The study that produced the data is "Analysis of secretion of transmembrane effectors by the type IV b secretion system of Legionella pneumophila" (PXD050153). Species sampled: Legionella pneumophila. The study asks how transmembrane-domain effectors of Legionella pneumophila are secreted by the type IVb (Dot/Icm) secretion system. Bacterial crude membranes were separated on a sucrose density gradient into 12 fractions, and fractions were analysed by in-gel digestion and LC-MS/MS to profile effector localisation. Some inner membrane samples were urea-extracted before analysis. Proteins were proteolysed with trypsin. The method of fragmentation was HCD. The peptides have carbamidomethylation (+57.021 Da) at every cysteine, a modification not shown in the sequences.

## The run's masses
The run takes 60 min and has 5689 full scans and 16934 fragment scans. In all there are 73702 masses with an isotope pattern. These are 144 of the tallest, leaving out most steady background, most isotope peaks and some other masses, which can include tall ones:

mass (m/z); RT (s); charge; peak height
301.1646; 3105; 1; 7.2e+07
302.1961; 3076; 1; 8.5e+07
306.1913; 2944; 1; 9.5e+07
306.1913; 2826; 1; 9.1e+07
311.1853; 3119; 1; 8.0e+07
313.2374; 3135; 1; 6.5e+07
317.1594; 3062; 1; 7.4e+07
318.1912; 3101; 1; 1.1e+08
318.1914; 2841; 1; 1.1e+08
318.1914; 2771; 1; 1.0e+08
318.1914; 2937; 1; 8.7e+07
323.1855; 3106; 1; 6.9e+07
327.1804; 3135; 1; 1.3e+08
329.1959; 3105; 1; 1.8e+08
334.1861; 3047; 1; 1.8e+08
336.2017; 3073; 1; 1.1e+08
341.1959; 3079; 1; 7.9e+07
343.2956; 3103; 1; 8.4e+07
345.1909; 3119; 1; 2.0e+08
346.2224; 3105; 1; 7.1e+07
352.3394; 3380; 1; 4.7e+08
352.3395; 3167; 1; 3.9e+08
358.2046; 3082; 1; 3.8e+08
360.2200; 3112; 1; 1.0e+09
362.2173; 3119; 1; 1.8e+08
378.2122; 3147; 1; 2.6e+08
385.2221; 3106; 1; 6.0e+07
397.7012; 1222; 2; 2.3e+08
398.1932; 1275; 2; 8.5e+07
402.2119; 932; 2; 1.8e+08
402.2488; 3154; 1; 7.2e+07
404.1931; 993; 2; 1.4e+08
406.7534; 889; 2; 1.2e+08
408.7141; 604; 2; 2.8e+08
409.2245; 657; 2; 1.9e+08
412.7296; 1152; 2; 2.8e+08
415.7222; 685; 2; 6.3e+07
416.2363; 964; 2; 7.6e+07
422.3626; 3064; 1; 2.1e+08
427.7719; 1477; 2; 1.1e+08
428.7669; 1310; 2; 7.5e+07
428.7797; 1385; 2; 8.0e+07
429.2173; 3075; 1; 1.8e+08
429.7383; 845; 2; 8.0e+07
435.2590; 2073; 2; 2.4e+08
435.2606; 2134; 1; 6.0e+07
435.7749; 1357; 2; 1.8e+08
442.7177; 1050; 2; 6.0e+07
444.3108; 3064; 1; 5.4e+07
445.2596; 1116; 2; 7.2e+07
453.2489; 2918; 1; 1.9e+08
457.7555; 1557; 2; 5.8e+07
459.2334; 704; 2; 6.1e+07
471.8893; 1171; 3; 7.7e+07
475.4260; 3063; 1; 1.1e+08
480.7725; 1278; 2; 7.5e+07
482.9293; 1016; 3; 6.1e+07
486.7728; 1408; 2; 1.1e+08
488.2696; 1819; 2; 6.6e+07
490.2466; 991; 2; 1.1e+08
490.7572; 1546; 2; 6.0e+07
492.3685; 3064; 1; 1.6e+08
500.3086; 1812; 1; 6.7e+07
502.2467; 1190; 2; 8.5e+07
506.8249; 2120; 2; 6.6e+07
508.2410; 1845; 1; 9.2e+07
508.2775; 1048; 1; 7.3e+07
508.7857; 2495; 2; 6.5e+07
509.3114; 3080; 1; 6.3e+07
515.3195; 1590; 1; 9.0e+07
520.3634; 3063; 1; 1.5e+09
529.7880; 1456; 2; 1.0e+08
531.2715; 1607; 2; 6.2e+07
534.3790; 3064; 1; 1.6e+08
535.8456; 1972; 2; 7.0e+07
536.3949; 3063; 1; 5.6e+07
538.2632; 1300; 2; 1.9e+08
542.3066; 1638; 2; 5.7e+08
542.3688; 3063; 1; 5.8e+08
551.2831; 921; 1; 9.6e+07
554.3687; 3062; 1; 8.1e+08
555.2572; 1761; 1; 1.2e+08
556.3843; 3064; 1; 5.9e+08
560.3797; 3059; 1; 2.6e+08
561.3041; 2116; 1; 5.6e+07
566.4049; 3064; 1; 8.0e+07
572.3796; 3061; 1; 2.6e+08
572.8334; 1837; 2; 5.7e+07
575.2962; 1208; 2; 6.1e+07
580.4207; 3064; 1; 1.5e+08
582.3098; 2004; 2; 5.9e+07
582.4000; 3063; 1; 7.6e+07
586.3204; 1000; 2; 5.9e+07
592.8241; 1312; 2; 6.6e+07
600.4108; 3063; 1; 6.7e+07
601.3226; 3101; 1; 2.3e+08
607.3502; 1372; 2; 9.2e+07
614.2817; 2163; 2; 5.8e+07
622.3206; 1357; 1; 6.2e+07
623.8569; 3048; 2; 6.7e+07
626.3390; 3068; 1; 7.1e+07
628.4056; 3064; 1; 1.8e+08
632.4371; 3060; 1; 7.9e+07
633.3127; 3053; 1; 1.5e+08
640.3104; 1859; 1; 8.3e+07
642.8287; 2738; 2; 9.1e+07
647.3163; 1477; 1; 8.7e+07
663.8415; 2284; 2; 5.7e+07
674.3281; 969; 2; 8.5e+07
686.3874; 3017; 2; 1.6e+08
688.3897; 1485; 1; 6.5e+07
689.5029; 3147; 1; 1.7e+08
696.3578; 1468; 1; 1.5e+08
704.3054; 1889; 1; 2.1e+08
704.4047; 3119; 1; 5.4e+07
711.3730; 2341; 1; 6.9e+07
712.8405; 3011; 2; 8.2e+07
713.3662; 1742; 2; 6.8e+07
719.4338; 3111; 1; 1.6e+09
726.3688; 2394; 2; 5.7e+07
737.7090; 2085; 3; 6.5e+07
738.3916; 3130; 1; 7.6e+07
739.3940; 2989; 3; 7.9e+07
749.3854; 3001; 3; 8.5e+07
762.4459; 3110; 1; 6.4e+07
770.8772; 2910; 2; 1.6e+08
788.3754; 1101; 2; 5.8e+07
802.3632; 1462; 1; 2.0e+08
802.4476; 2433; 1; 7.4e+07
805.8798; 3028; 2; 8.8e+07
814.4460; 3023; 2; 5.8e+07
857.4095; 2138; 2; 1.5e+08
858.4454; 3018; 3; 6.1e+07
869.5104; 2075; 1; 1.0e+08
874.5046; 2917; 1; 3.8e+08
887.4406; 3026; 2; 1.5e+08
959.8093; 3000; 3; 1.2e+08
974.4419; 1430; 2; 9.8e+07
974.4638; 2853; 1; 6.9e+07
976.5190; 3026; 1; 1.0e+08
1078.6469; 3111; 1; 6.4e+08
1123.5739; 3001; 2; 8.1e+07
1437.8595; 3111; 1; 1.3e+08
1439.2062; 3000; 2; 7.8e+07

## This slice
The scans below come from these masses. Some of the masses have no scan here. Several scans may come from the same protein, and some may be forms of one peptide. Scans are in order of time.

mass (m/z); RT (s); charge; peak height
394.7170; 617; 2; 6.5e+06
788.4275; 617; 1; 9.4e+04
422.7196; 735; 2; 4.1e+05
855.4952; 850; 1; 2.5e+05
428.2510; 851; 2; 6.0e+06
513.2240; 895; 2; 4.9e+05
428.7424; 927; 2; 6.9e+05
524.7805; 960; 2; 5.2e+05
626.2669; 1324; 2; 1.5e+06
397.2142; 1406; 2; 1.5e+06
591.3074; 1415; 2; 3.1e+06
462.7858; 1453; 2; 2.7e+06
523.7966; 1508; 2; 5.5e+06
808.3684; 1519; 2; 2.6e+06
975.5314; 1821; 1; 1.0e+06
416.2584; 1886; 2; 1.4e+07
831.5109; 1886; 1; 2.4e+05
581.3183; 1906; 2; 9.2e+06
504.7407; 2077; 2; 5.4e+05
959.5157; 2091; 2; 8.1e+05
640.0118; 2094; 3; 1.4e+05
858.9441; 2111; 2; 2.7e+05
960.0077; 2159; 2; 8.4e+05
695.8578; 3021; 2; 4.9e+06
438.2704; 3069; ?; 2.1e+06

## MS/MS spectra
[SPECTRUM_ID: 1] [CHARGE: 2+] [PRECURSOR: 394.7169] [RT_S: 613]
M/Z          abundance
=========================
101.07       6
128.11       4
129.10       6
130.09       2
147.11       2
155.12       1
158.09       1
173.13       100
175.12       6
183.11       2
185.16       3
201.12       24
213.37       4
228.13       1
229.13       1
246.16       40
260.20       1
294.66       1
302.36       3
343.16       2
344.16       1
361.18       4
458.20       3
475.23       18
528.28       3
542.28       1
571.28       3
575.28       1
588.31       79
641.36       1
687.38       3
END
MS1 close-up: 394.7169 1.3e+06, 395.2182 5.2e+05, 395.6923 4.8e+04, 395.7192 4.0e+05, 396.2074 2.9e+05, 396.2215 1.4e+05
Matched peaks:
175.12 y1 +R
246.16 y2 +A
361.18 y3 +D
475.23 y4 +N
588.31 y5 +I
294.66 y5 2+
687.38 y6 +V
201.12 b2 +TV
158.09 y1-NH3
229.13 y2-NH3
344.16 y3-NH3
458.20 y4-NH3
571.28 y5-NH3
183.11 b2-H2O
173.13 a2
228.13 int IN
343.16 int IND
ID: TVINDAR 0.99
From: Multidrug resistance protein (lpg0720, Q5ZXL1)

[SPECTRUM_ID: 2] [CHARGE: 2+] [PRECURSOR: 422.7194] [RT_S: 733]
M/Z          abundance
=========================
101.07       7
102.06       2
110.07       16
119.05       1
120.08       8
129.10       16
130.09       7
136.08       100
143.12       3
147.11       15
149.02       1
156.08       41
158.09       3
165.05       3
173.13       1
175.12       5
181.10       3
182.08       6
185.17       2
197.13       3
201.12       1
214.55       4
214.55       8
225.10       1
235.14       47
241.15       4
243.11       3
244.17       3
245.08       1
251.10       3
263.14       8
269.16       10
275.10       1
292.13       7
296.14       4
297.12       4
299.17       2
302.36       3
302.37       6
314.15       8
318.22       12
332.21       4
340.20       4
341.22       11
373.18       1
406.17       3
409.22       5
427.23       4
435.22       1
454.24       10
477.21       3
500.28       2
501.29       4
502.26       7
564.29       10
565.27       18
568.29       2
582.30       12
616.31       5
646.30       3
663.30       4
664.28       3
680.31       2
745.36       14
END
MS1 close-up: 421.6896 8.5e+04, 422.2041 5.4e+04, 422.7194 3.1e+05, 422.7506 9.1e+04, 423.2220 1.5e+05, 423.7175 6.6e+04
Matched peaks:
156.08 y1 +H
269.16 y2 +L
340.20 y3 +A
454.24 y4 +N
582.30 y5 +Q
745.36 y6 +Y
373.18 y6 2+
263.14 b2 +VY
565.27 y5-NH3
235.14 a2
243.11 int QN
292.13 int YQ
299.17 int NAL
314.15 int QNA
406.17 int YQN
427.23 int QNAL
477.21 int YQNA
101.07 immonium Q
110.07 immonium H
136.08 immonium Y
ID: VYQNALH 0.99
From: Multidrug resistance protein (lpg0720, Q5ZXL1)

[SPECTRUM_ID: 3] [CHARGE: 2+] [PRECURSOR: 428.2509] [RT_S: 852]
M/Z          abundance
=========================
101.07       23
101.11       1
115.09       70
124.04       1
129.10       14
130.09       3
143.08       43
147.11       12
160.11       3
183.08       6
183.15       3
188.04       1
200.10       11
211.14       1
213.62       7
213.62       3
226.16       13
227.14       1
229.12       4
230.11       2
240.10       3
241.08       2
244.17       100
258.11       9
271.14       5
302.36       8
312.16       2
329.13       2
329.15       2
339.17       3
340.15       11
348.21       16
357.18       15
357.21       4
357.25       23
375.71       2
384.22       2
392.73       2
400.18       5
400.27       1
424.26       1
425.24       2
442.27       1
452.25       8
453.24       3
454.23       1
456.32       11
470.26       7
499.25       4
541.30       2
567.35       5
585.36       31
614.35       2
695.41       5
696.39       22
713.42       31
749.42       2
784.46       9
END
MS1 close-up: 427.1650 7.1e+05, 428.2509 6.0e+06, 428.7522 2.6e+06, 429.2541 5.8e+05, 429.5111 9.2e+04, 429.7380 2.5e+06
Matched peaks:
147.11 y1 +K
244.17 y2 +P
357.25 y3 +L
456.32 y4 +V
585.36 y5 +E
713.42 y6 +Q
357.21 y6 2+
784.46 y7 +A
392.73 y7 2+
143.08 b2 +AA
271.14 b3 +Q
400.18 b4 +E
499.25 b5 +V
129.10 y1-H2O
130.09 y1-NH3
226.16 y2-H2O
227.14 y2-NH3
567.35 y5-H2O
695.41 y6-H2O
696.39 y6-NH3
348.21 y6-H2O 2+
384.22 y7-NH3 2+
115.09 a2
183.15 int LP-CO
200.10 int AQ
211.14 int LP
229.12 int EV
230.11 int QE-CO
240.10 int QE-H2O
258.11 int QE
329.15 int AQE
339.17 int QEV-H2O
357.18 int QEV
470.26 int QEVL
101.07 immonium Q
101.11 immonium K
ID: AAQEVLPK 0.99
From: Multidrug resistance protein (lpg0720, Q5ZXL1)

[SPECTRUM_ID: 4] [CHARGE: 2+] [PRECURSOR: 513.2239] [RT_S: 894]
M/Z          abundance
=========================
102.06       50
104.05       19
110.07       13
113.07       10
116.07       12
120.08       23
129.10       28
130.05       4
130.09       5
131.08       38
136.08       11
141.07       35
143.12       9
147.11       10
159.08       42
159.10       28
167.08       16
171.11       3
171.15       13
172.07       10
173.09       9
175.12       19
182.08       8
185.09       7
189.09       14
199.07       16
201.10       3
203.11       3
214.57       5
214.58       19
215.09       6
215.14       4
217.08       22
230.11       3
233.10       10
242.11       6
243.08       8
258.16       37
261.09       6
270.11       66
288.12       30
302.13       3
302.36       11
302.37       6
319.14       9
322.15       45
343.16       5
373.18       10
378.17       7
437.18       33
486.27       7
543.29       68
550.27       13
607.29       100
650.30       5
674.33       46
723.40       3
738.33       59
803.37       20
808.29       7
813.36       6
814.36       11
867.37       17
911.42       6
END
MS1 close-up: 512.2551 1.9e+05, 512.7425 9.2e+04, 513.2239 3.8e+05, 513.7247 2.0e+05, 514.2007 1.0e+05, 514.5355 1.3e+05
Matched peaks:
175.12 y1 +R
322.15 y2 +M(ox)
437.18 y3 +D
550.27 y4 +L
607.29 y5 +G
738.33 y6 +M
867.37 y7 +E
159.08 b2 +AS
288.12 b3 +E
258.16 y2-CH4SO
373.18 y3-CH4SO
486.27 y4-CH4SO
543.29 y5-CH4SO
674.33 y6-CH4SO
803.37 y7-CH4SO
141.07 b2-H2O
270.11 b3-H2O
131.08 a2
143.12 int GL-CO
171.11 int GL
189.09 int SE-CO
199.07 int SE-H2O
217.08 int SE
233.10 int EM-CO
243.08 int EM-H2O
261.09 int EM
102.06 immonium E
104.05 immonium M
ID: ASEMGLDM(ox)R 0.99
From: Multidrug resistance protein (lpg0720, Q5ZXL1)

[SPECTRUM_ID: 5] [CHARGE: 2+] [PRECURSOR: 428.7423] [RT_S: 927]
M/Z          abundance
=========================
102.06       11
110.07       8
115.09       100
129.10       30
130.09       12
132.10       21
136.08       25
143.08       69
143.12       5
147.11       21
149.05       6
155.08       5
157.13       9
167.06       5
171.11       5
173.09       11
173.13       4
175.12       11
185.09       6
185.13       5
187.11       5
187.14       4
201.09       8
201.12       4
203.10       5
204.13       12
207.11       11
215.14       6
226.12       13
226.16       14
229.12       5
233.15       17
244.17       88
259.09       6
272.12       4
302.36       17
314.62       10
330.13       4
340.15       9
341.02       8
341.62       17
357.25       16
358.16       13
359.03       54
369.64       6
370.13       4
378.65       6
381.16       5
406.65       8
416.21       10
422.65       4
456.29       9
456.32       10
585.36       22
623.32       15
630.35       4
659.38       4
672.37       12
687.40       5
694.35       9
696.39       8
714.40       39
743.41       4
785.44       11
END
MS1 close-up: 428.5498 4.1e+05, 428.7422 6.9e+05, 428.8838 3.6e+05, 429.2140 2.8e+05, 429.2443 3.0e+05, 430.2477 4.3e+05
Compared with scan 3, this peptide measures about 0.98 Da heavier. Recurring here: that scan's b2, y1, y2, y3, y4 and y5. Moved by the same mass: that scan's b3 to 272.12, y6 to 714.40, y7 to 785.44.
Matched peaks:
147.11 y1 +K
244.17 y2 +P
357.25 y3 +L
456.32 y4 +V
585.36 y5 +E
714.40 y6 +Q(deam)
785.44 y7 +A
143.08 b2 +AA
272.12 b3 +Q(deam)
129.10 y1-H2O
130.09 y1-NH3
226.16 y2-H2O
696.39 y6-H2O
115.09 a2
173.09 int AQ(deam)-CO
201.09 int AQ(deam)
201.12 int EV-CO
229.12 int EV
259.09 int Q(deam)E
330.13 int AQ(deam)E
340.15 int Q(deam)EV-H2O
358.16 int Q(deam)EV
102.06 immonium E
ID: AAQ(deam)EVLPK 0.99
From: Multidrug resistance protein (lpg0720, Q5ZXL1)

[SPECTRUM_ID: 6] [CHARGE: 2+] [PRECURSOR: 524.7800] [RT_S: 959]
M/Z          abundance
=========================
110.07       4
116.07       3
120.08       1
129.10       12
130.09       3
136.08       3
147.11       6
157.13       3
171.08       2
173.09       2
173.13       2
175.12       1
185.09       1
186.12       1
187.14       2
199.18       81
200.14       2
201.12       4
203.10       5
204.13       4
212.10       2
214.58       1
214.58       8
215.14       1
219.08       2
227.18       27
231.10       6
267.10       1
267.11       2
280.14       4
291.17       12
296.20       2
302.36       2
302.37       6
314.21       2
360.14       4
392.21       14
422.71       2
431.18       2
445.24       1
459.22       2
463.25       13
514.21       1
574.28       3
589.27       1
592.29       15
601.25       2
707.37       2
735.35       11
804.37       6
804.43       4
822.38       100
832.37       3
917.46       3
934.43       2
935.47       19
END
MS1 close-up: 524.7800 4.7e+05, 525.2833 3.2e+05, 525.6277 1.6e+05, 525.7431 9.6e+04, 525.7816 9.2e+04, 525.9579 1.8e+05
Matched peaks:
147.11 y1 +K
204.13 y2 +G
291.17 y3 +S
392.21 y4 +T
463.25 y5 +A
592.29 y6 +E
735.35 y7 +E(me)
822.38 y8 +S
935.47 y9 +L
227.18 b2 +IL
314.21 b3 +S
129.10 y1-H2O
130.09 y1-NH3
186.12 y2-H2O
445.24 y5-H2O
574.28 y6-H2O
804.37 y8-H2O
917.46 y9-H2O
296.20 b3-H2O
199.18 a2
173.09 int AT
173.13 int LS-CO
201.12 int LS
203.10 int SE(me)-CO
231.10 int SE(me)
360.14 int SE(me)E
431.18 int SE(me)EA
ID: ILSE(me)EATSGK 0.90
From: Multidrug resistance protein (lpg0720, Q5ZXL1)

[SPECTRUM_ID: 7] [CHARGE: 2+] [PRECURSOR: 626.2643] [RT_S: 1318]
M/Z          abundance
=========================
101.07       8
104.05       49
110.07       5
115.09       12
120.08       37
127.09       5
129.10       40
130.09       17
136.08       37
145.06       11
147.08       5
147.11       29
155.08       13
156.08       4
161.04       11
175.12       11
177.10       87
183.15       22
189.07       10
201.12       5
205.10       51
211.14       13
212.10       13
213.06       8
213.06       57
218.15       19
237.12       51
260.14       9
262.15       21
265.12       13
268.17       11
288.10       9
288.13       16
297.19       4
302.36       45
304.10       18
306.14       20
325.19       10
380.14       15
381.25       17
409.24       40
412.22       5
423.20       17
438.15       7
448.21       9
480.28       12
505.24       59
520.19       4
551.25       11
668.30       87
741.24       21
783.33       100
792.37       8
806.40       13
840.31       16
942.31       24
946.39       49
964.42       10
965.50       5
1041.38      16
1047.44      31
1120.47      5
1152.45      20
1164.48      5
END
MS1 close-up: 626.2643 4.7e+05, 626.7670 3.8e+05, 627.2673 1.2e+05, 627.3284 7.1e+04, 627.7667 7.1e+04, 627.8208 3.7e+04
Matched peaks:
175.12 y1 +R
262.15 y2 +S
448.21 y4 +GE
505.24 y5 +G
668.30 y6 +Y
783.33 y7 +D
946.39 y8 +Y
1047.44 y9 +T
205.10 b2 +GF
306.14 b3 +T
288.13 b3-H2O
177.10 a2
237.12 int TY-CO
265.12 int TY
380.14 int TYD
120.08 immonium F
136.08 immonium Y
ID: GFTYDYGGESR 0.90
From: Multidrug resistance protein (lpg0720, Q5ZXL1)

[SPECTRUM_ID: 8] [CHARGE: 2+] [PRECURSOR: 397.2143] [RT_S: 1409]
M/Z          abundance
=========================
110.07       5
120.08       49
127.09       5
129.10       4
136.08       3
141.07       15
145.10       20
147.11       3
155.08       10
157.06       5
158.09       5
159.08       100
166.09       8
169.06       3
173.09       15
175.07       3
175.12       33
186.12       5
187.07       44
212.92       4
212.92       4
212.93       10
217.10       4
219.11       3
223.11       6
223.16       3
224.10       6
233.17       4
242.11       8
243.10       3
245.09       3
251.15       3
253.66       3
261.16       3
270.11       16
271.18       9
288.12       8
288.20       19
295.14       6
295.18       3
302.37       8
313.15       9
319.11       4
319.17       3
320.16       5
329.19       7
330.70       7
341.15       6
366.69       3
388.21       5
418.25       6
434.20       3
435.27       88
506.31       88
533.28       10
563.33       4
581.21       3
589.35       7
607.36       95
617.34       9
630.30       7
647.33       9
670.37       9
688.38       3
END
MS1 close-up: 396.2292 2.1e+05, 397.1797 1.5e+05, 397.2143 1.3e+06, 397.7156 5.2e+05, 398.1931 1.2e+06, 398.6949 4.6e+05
Matched peaks:
175.12 y1 +R
288.20 y2 +I
435.27 y3 +F
506.31 y4 +A
253.66 y4 2+
607.36 y5 +T
187.07 b2 +DA
288.12 b3 +T
158.09 y1-NH3
271.18 y2-NH3
418.25 y3-NH3
589.35 y5-H2O
295.18 y5-H2O 2+
330.70 y6-H2O 2+
169.06 b2-H2O
270.11 b3-H2O
341.15 b4-H2O
159.08 a2
388.21 precursor-H2O 2+
145.10 int AT-CO
155.08 int AT-H2O
173.09 int AT
219.11 int AF
233.17 int FI-CO
261.16 int FI
320.16 int TAF
120.08 immonium F
ID: DATAFIR 0.98
From: Multidrug resistance protein (lpg0720, Q5ZXL1)

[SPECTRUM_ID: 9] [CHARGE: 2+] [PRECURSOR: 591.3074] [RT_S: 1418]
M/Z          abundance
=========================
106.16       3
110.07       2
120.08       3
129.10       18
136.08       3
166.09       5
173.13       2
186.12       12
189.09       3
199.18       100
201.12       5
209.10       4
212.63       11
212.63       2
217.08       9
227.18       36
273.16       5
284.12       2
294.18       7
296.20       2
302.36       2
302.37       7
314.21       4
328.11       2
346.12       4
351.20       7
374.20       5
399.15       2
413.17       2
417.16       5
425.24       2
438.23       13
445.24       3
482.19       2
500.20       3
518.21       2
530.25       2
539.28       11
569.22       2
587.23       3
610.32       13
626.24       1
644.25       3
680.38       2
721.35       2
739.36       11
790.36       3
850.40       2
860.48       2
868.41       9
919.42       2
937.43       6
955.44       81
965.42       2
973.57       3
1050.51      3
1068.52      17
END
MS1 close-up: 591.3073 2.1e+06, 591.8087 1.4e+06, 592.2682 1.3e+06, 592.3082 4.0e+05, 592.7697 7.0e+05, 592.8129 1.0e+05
Relative to scan 6, the neutral mass is about 133.05 Da heavier. Shared peaks include that scan's b2 and b3. Moved by the same mass: scan 6's y7 to 868.41 (y8 here), y8 to 955.44 (y9 here), y9 to 1068.52 (y10 here).
Matched peaks:
166.09 y1 +F
294.18 y2 +K
351.20 y3 +G
438.23 y4 +S
539.28 y5 +T
610.32 y6 +A
739.36 y7 +E
868.41 y8 +E
955.44 y9 +S
1068.52 y10 +L
227.18 b2 +IL
314.21 b3 +S
721.35 y7-H2O
850.40 y8-H2O
937.43 y9-H2O
1050.51 y10-H2O
296.20 b3-H2O
425.24 b4-H2O
199.18 a2
173.13 int LS-CO
186.12 int GK
189.09 int TS
201.12 int LS
217.08 int SE
273.16 int SGK
328.11 int SEE-H2O
346.12 int SEE
374.20 int TSGK
417.16 int SEEA
120.08 immonium F
ID: ILSEEATSGKF 0.99
From: Multidrug resistance protein (lpg0720, Q5ZXL1)

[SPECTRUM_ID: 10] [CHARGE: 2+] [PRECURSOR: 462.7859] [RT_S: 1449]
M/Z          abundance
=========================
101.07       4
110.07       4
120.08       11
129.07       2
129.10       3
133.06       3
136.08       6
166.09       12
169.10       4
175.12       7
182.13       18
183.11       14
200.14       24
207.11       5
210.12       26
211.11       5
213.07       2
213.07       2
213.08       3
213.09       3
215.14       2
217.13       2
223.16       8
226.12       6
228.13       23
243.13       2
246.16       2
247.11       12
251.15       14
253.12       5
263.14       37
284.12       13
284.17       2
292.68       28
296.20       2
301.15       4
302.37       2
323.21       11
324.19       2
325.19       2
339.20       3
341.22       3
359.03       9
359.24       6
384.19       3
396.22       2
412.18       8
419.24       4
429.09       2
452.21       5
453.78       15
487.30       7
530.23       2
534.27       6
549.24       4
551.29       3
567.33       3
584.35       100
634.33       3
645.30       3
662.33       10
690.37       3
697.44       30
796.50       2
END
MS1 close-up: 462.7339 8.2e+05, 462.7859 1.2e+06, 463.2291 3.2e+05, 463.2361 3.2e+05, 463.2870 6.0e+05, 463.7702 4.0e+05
Matched peaks:
175.12 y1 +R
246.16 y2 +A
359.24 y3 +L
487.30 y4 +Q
584.35 y5 +P
292.68 y5 2+
697.44 y6 +I
796.50 y7 +V
228.13 b2 +QV
341.22 b3 +I
567.33 y5-NH3
284.17 y5-NH3 2+
210.12 b2-H2O
211.11 b2-NH3
323.21 b3-H2O
324.19 b3-NH3
101.07 a1
200.14 a2
453.78 precursor-H2O 2+
226.12 int PQ
339.20 int IPQ
ID: QVIPQLAR 0.99
From: Multidrug resistance protein (lpg0720, Q5ZXL1)

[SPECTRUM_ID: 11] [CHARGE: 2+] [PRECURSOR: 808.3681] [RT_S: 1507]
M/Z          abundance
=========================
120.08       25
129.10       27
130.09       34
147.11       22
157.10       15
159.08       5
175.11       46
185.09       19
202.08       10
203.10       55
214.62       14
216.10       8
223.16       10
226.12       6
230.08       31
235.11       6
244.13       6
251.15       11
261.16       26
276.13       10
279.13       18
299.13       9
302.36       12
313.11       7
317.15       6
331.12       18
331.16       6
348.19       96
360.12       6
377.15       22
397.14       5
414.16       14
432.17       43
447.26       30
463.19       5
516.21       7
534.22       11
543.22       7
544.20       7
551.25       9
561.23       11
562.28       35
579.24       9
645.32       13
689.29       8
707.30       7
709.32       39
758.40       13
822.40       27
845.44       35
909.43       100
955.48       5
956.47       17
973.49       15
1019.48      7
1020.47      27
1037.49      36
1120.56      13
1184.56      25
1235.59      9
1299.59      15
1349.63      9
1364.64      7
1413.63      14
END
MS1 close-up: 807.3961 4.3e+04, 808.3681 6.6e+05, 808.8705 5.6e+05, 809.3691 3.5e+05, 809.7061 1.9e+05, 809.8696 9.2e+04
Matched peaks:
147.11 y1 +K
261.16 y2 +N
348.19 y3 +S
447.26 y4 +V
562.28 y5 +D
709.32 y6 +M(ox)
822.40 y7 +L
909.43 y8 +S
1037.49 y9 +Q
1184.56 y10 +F
1299.59 y11 +D
1413.63 y12 +N
203.10 b2 +TT
317.15 b3 +N
432.17 b4 +D
579.24 b5 +F
707.30 b6 +Q
129.10 y1-H2O
130.09 y1-NH3
244.13 y2-NH3
331.16 y3-NH3
645.32 y6-CH4SO
758.40 y7-CH4SO
845.44 y8-CH4SO
973.49 y9-CH4SO
1019.48 y9-H2O
1020.47 y9-NH3
1120.56 y10-CH4SO
1235.59 y11-CH4SO
1349.63 y12-CH4SO
185.09 b2-H2O
299.13 b3-H2O
414.16 b4-H2O
561.23 b5-H2O
689.29 b6-H2O
175.11 a2
551.25 a5
202.08 int SN
216.10 int TN
230.08 int ND
276.13 int FQ
313.11 int TND-H2O
331.12 int TND
377.15 int NDF
463.19 int SLM(ox)D
120.08 immonium F
ID: TTNDFQSLM(ox)DVSNK 0.99
From: Multidrug resistance protein (lpg0720, Q5ZXL1)

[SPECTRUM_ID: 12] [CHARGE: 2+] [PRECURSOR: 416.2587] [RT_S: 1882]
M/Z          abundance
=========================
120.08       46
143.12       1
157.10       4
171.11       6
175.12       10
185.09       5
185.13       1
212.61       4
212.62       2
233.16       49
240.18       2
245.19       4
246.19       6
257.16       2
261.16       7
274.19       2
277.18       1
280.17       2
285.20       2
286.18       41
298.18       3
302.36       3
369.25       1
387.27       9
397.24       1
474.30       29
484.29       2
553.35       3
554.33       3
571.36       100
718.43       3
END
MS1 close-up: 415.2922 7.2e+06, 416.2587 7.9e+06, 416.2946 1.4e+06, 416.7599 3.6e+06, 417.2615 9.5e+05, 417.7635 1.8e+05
Matched peaks:
175.12 y1 +R
274.19 y2 +V
387.27 y3 +I
474.30 y4 +S
571.36 y5 +P
286.18 y5 2+
718.43 y6 +F
261.16 b2 +LF
257.16 y2-NH3
553.35 y5-H2O
554.33 y5-NH3
277.18 y5-H2O 2+
233.16 a2
157.10 int PS-CO
185.09 int PS
280.17 int PSI-H2O
298.18 int PSI
397.24 int PSIV
120.08 immonium F
ID: LFPSIVR 0.99
From: Multidrug resistance protein (lpg0720, Q5ZXL1)

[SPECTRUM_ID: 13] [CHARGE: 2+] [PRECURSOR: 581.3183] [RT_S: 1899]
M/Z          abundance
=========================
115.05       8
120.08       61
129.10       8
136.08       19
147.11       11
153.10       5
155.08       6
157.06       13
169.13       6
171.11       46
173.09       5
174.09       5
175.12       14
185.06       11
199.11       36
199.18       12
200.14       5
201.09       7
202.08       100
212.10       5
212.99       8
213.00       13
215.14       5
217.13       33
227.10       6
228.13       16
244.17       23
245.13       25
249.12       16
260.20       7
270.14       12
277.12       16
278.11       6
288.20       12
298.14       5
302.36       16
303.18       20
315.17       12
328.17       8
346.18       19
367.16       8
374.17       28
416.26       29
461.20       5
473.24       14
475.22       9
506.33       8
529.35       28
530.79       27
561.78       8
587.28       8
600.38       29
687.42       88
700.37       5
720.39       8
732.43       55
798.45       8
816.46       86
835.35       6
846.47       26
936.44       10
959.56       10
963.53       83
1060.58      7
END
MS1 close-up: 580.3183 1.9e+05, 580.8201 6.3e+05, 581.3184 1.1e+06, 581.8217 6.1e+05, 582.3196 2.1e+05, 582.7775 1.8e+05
Matched peaks:
175.12 y1 +R
303.18 y3 +GA
416.26 y4 +I
529.35 y5 +I
600.38 y6 +A
687.42 y7 +S
816.46 y8 +E
963.53 y9 +F
1060.58 y10 +P
530.79 y10 2+
199.11 b2 +TP
346.18 b3 +F
475.22 b4 +E
798.45 y8-H2O
328.17 b3-H2O
171.11 a2
217.13 int PF-CO
245.13 int PF
249.12 int FE-CO
277.12 int FE
374.17 int PFE
461.20 int PFES
120.08 immonium F
ID: TPFESAIIGAR 0.99
From: Multidrug resistance protein (lpg0720, Q5ZXL1)

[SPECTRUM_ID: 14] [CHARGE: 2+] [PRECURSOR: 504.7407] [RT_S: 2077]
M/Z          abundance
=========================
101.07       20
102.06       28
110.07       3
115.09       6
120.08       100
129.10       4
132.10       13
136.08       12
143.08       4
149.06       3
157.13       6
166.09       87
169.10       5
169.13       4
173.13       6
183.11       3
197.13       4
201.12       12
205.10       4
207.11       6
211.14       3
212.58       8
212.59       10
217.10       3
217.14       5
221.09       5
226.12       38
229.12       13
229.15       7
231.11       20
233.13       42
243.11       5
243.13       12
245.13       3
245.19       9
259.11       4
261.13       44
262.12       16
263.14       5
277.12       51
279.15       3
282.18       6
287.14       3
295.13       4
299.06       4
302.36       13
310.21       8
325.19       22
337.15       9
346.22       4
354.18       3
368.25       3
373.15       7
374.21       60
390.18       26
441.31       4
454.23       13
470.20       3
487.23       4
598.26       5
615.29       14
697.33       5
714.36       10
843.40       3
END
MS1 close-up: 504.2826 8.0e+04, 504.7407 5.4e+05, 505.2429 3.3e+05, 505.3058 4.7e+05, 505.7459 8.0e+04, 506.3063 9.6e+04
Matched peaks:
166.09 y1 +F
295.13 y2 +E
262.12 b2 +FN
390.18 b3 +Q
487.23 b4 +P
615.29 b5 +Q
714.36 b6 +V
843.40 b7 +E
277.12 y2-H2O
373.15 b3-NH3
470.20 b4-NH3
598.26 b5-NH3
697.33 b6-NH3
325.19 int PQV
354.18 int QPQ
454.23 int PQVE
101.07 immonium Q
102.06 immonium E
120.08 immonium F
ID: FNQPQVEF 0.90
From: Multidrug resistance protein (lpg0720, Q5ZXL1)

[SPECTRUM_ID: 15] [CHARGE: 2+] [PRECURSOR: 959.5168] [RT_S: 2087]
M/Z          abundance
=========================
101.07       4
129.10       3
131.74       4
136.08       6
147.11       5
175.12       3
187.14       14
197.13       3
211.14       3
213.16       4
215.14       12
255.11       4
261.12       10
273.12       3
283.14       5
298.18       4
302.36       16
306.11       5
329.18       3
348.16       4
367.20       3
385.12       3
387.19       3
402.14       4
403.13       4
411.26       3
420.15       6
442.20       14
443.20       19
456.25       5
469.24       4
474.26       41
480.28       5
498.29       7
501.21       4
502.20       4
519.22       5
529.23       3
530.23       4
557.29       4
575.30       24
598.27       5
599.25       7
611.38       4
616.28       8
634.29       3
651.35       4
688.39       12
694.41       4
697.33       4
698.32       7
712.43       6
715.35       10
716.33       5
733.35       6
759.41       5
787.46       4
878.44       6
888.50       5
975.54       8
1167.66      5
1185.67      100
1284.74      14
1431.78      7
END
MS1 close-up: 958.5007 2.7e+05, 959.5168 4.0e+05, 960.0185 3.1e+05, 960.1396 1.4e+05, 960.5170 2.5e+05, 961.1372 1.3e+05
Matched peaks:
147.11 y1 +K
474.26 y4 +PTE
575.30 y5 +T
688.39 y6 +I
787.46 y7 +V
888.50 y8 +T
975.54 y9 +S
1185.67 y11 +PL
1284.74 y12 +V
1431.78 y13 +M(ox)
215.14 b2 +TL
329.18 b3 +N
634.29 b6 +GTM(ox)
733.35 b7 +V
129.10 y1-H2O
456.25 y4-H2O
557.29 y5-H2O
1167.66 y11-H2O
197.13 b2-H2O
469.24 b5-H2O
616.28 b6-H2O
715.35 b7-H2O
716.33 b7-NH3
187.14 a2
211.14 int PL
213.16 int VI
255.11 int NGT-H2O
273.12 int NGT
298.18 int PLS
306.11 int GTM(ox)
348.16 int TM(ox)V
411.26 int VITP
420.15 int NGTM(ox)
498.29 int PLSTV
611.38 int PLSTVI
ID: TLNGTM(ox)VPLSTVITPTEK 0.99
From: Multidrug resistance protein (lpg0720, Q5ZXL1)

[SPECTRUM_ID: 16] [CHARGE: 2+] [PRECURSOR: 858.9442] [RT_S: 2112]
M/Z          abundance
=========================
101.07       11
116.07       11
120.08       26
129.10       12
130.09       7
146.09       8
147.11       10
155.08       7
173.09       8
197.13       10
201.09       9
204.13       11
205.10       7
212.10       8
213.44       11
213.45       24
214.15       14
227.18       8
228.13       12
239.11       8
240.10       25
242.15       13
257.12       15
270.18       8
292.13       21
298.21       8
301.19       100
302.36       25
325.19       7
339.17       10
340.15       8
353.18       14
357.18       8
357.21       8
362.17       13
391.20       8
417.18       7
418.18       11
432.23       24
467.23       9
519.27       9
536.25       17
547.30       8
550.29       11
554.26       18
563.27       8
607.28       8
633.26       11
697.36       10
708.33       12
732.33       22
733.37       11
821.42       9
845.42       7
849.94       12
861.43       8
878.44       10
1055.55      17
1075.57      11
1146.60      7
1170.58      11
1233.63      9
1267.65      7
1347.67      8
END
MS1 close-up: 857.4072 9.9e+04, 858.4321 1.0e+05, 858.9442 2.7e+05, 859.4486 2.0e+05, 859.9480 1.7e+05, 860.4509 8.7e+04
Matched peaks:
147.11 y1 +K
204.13 y2 +G
301.19 y3 +P
432.23 y4 +M
563.27 y5 +M
733.37 y7 +AV
861.43 y8 +Q
1075.57 y10 +TI
1146.60 y11 +A
1233.63 y12 +S
1347.67 y13 +N
257.12 b2 +QQ
1055.55 b10
129.10 y1-H2O
130.09 y1-NH3
239.11 b2-H2O
240.10 b2-NH3
353.18 b3-NH3
467.23 b4-NH3
554.26 b5-NH3
1267.65 b12-H2O
101.07 a1
849.94 precursor-H2O 2+
155.08 int PG
173.09 int AT
214.15 int QL-CO
228.13 int LN
242.15 int QL
ID: QQLNSATIQAVMMPGK 0.99
From: Multidrug resistance protein (lpg0720, Q5ZXL1)

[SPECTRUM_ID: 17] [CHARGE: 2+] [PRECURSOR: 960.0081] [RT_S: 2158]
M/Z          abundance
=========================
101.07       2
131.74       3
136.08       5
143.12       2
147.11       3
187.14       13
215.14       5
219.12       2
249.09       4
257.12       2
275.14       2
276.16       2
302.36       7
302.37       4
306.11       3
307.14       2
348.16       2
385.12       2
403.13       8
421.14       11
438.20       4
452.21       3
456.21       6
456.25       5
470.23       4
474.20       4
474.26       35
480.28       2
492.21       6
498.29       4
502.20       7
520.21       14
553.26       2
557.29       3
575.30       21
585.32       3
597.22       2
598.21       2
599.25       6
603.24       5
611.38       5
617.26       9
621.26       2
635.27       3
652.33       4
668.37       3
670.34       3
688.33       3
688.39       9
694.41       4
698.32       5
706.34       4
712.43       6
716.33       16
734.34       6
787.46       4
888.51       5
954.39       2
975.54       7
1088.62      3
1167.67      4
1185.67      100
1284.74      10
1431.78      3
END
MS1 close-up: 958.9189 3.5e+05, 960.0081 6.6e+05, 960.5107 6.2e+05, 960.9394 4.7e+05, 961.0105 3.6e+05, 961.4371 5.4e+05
Relative to scan 15, this peptide measures about 0.98 Da heavier. Recurring here: that scan's y5, y6, y7, y8, y9, y11, y12 and y13. Shifted by that mass: scan 15's b6 to 635.27, b7 to 734.34.
Matched peaks:
147.11 y1 +K
276.16 y2 +E
474.26 y4 +PT
575.30 y5 +T
688.39 y6 +I
787.46 y7 +V
888.51 y8 +T
975.54 y9 +S
1088.62 y10 +L
1185.67 y11 +P
1284.74 y12 +V
1431.78 y13 +M(ox)
215.14 b2 +TL
635.27 b6
734.34 b7 +V
456.25 y4-H2O
557.29 y5-H2O
1167.67 y11-H2O
470.23 b5-H2O
617.26 b6-H2O
670.34 b7-CH4SO
716.33 b7-H2O
187.14 a2
706.34 a7
249.09 int TM(ox)
306.11 int GTM(ox)
348.16 int TM(ox)V
421.14 int N(deam)GTM(ox)
498.29 int PLSTV
611.38 int PLSTVI
ID: TLN(deam)GTM(ox)VPLSTVITPTEK 0.95
From: Multidrug resistance protein (lpg0720, Q5ZXL1)

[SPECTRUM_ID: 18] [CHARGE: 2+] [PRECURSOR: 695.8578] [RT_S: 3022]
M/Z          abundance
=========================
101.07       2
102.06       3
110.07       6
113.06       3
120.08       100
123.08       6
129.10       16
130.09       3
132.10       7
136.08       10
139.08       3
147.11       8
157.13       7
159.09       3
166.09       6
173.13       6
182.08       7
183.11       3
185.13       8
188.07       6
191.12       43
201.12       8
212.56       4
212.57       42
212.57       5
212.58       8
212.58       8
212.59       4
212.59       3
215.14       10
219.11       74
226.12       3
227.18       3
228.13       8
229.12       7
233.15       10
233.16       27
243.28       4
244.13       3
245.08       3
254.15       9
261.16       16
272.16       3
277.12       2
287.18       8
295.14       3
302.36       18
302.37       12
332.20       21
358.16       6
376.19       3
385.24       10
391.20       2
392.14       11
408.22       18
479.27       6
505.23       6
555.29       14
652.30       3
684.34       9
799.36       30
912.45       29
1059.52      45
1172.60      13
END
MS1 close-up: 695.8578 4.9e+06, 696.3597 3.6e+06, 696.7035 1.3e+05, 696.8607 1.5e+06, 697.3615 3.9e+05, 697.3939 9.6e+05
Matched peaks:
147.11 y1 +K
261.16 y2 +N
408.22 y3 +F
555.29 y4 +F
684.34 y5 +E
799.36 y6 +D
912.45 y7 +L
1059.52 y8 +F
1172.60 y9 +I
219.11 b2 +FA
332.20 b3 +I
479.27 b4 +F
129.10 y1-H2O
130.09 y1-NH3
244.13 y2-NH3
391.20 y3-NH3
191.12 a2
157.13 int AI-CO
185.13 int AI
201.12 int LD-CO
229.12 int LD
245.08 int DE
277.12 int EF
295.14 int FF
358.16 int LDE
376.19 int FLD
392.14 int DEF
505.23 int FLDE
102.06 immonium E
120.08 immonium F
ID: FAIFLDEFFNK 0.99
From: Multidrug resistance protein (lpg0720, Q5ZXL1)

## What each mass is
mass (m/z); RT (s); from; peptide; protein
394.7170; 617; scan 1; TVINDAR; Multidrug resistance protein (Q5ZXL1)
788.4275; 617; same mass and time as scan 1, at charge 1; TVINDAR; Multidrug resistance protein (Q5ZXL1)
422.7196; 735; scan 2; VYQNALH; Multidrug resistance protein (Q5ZXL1)
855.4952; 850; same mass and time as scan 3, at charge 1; AAQEVLPK; Multidrug resistance protein (Q5ZXL1)
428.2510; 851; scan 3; AAQEVLPK; Multidrug resistance protein (Q5ZXL1)
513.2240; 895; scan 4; ASEMGLDM(ox)R; Multidrug resistance protein (Q5ZXL1)
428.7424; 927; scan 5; AAQ(deam)EVLPK; Multidrug resistance protein (Q5ZXL1)
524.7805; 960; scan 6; ILSE(me)EATSGK; Multidrug resistance protein (Q5ZXL1)
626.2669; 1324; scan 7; GFTYDYGGESR; Multidrug resistance protein (Q5ZXL1)
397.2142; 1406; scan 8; DATAFIR; Multidrug resistance protein (Q5ZXL1)
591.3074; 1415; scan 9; ILSEEATSGKF; Multidrug resistance protein (Q5ZXL1)
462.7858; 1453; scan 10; QVIPQLAR; Multidrug resistance protein (Q5ZXL1)
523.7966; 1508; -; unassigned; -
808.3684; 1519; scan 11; TTNDFQSLM(ox)DVSNK; Multidrug resistance protein (Q5ZXL1)
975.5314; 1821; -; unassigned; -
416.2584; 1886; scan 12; LFPSIVR; Multidrug resistance protein (Q5ZXL1)
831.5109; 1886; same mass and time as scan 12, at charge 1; LFPSIVR; Multidrug resistance protein (Q5ZXL1)
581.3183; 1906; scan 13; TPFESAIIGAR; Multidrug resistance protein (Q5ZXL1)
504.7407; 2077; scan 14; FNQPQVEF; Multidrug resistance protein (Q5ZXL1)
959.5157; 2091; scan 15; TLNGTM(ox)VPLSTVITPTEK; Multidrug resistance protein (Q5ZXL1)
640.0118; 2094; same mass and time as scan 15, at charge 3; TLNGTM(ox)VPLSTVITPTEK; Multidrug resistance protein (Q5ZXL1)
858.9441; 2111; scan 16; QQLNSATIQAVMMPGK; Multidrug resistance protein (Q5ZXL1)
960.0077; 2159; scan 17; TLN(deam)GTM(ox)VPLSTVITPTEK; Multidrug resistance protein (Q5ZXL1)
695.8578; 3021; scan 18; FAIFLDEFFNK; Multidrug resistance protein (Q5ZXL1)
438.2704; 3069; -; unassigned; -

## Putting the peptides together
- Scans 1, 2, 3, 4, 5, 6, 7, 8, 9, 10, 11, 12, 13, 14, 15, 16, 17 and 18: 16 peptides of Multidrug resistance protein (lpg0720, Q5ZXL1). These scans cover residues 294-300, 302-308, 321-327, 418-428, 488-508, 512-518, 659-672, 692-699, 706-714, 740-747, 763-780, 790-805 and 817-835 of its 1015 residues.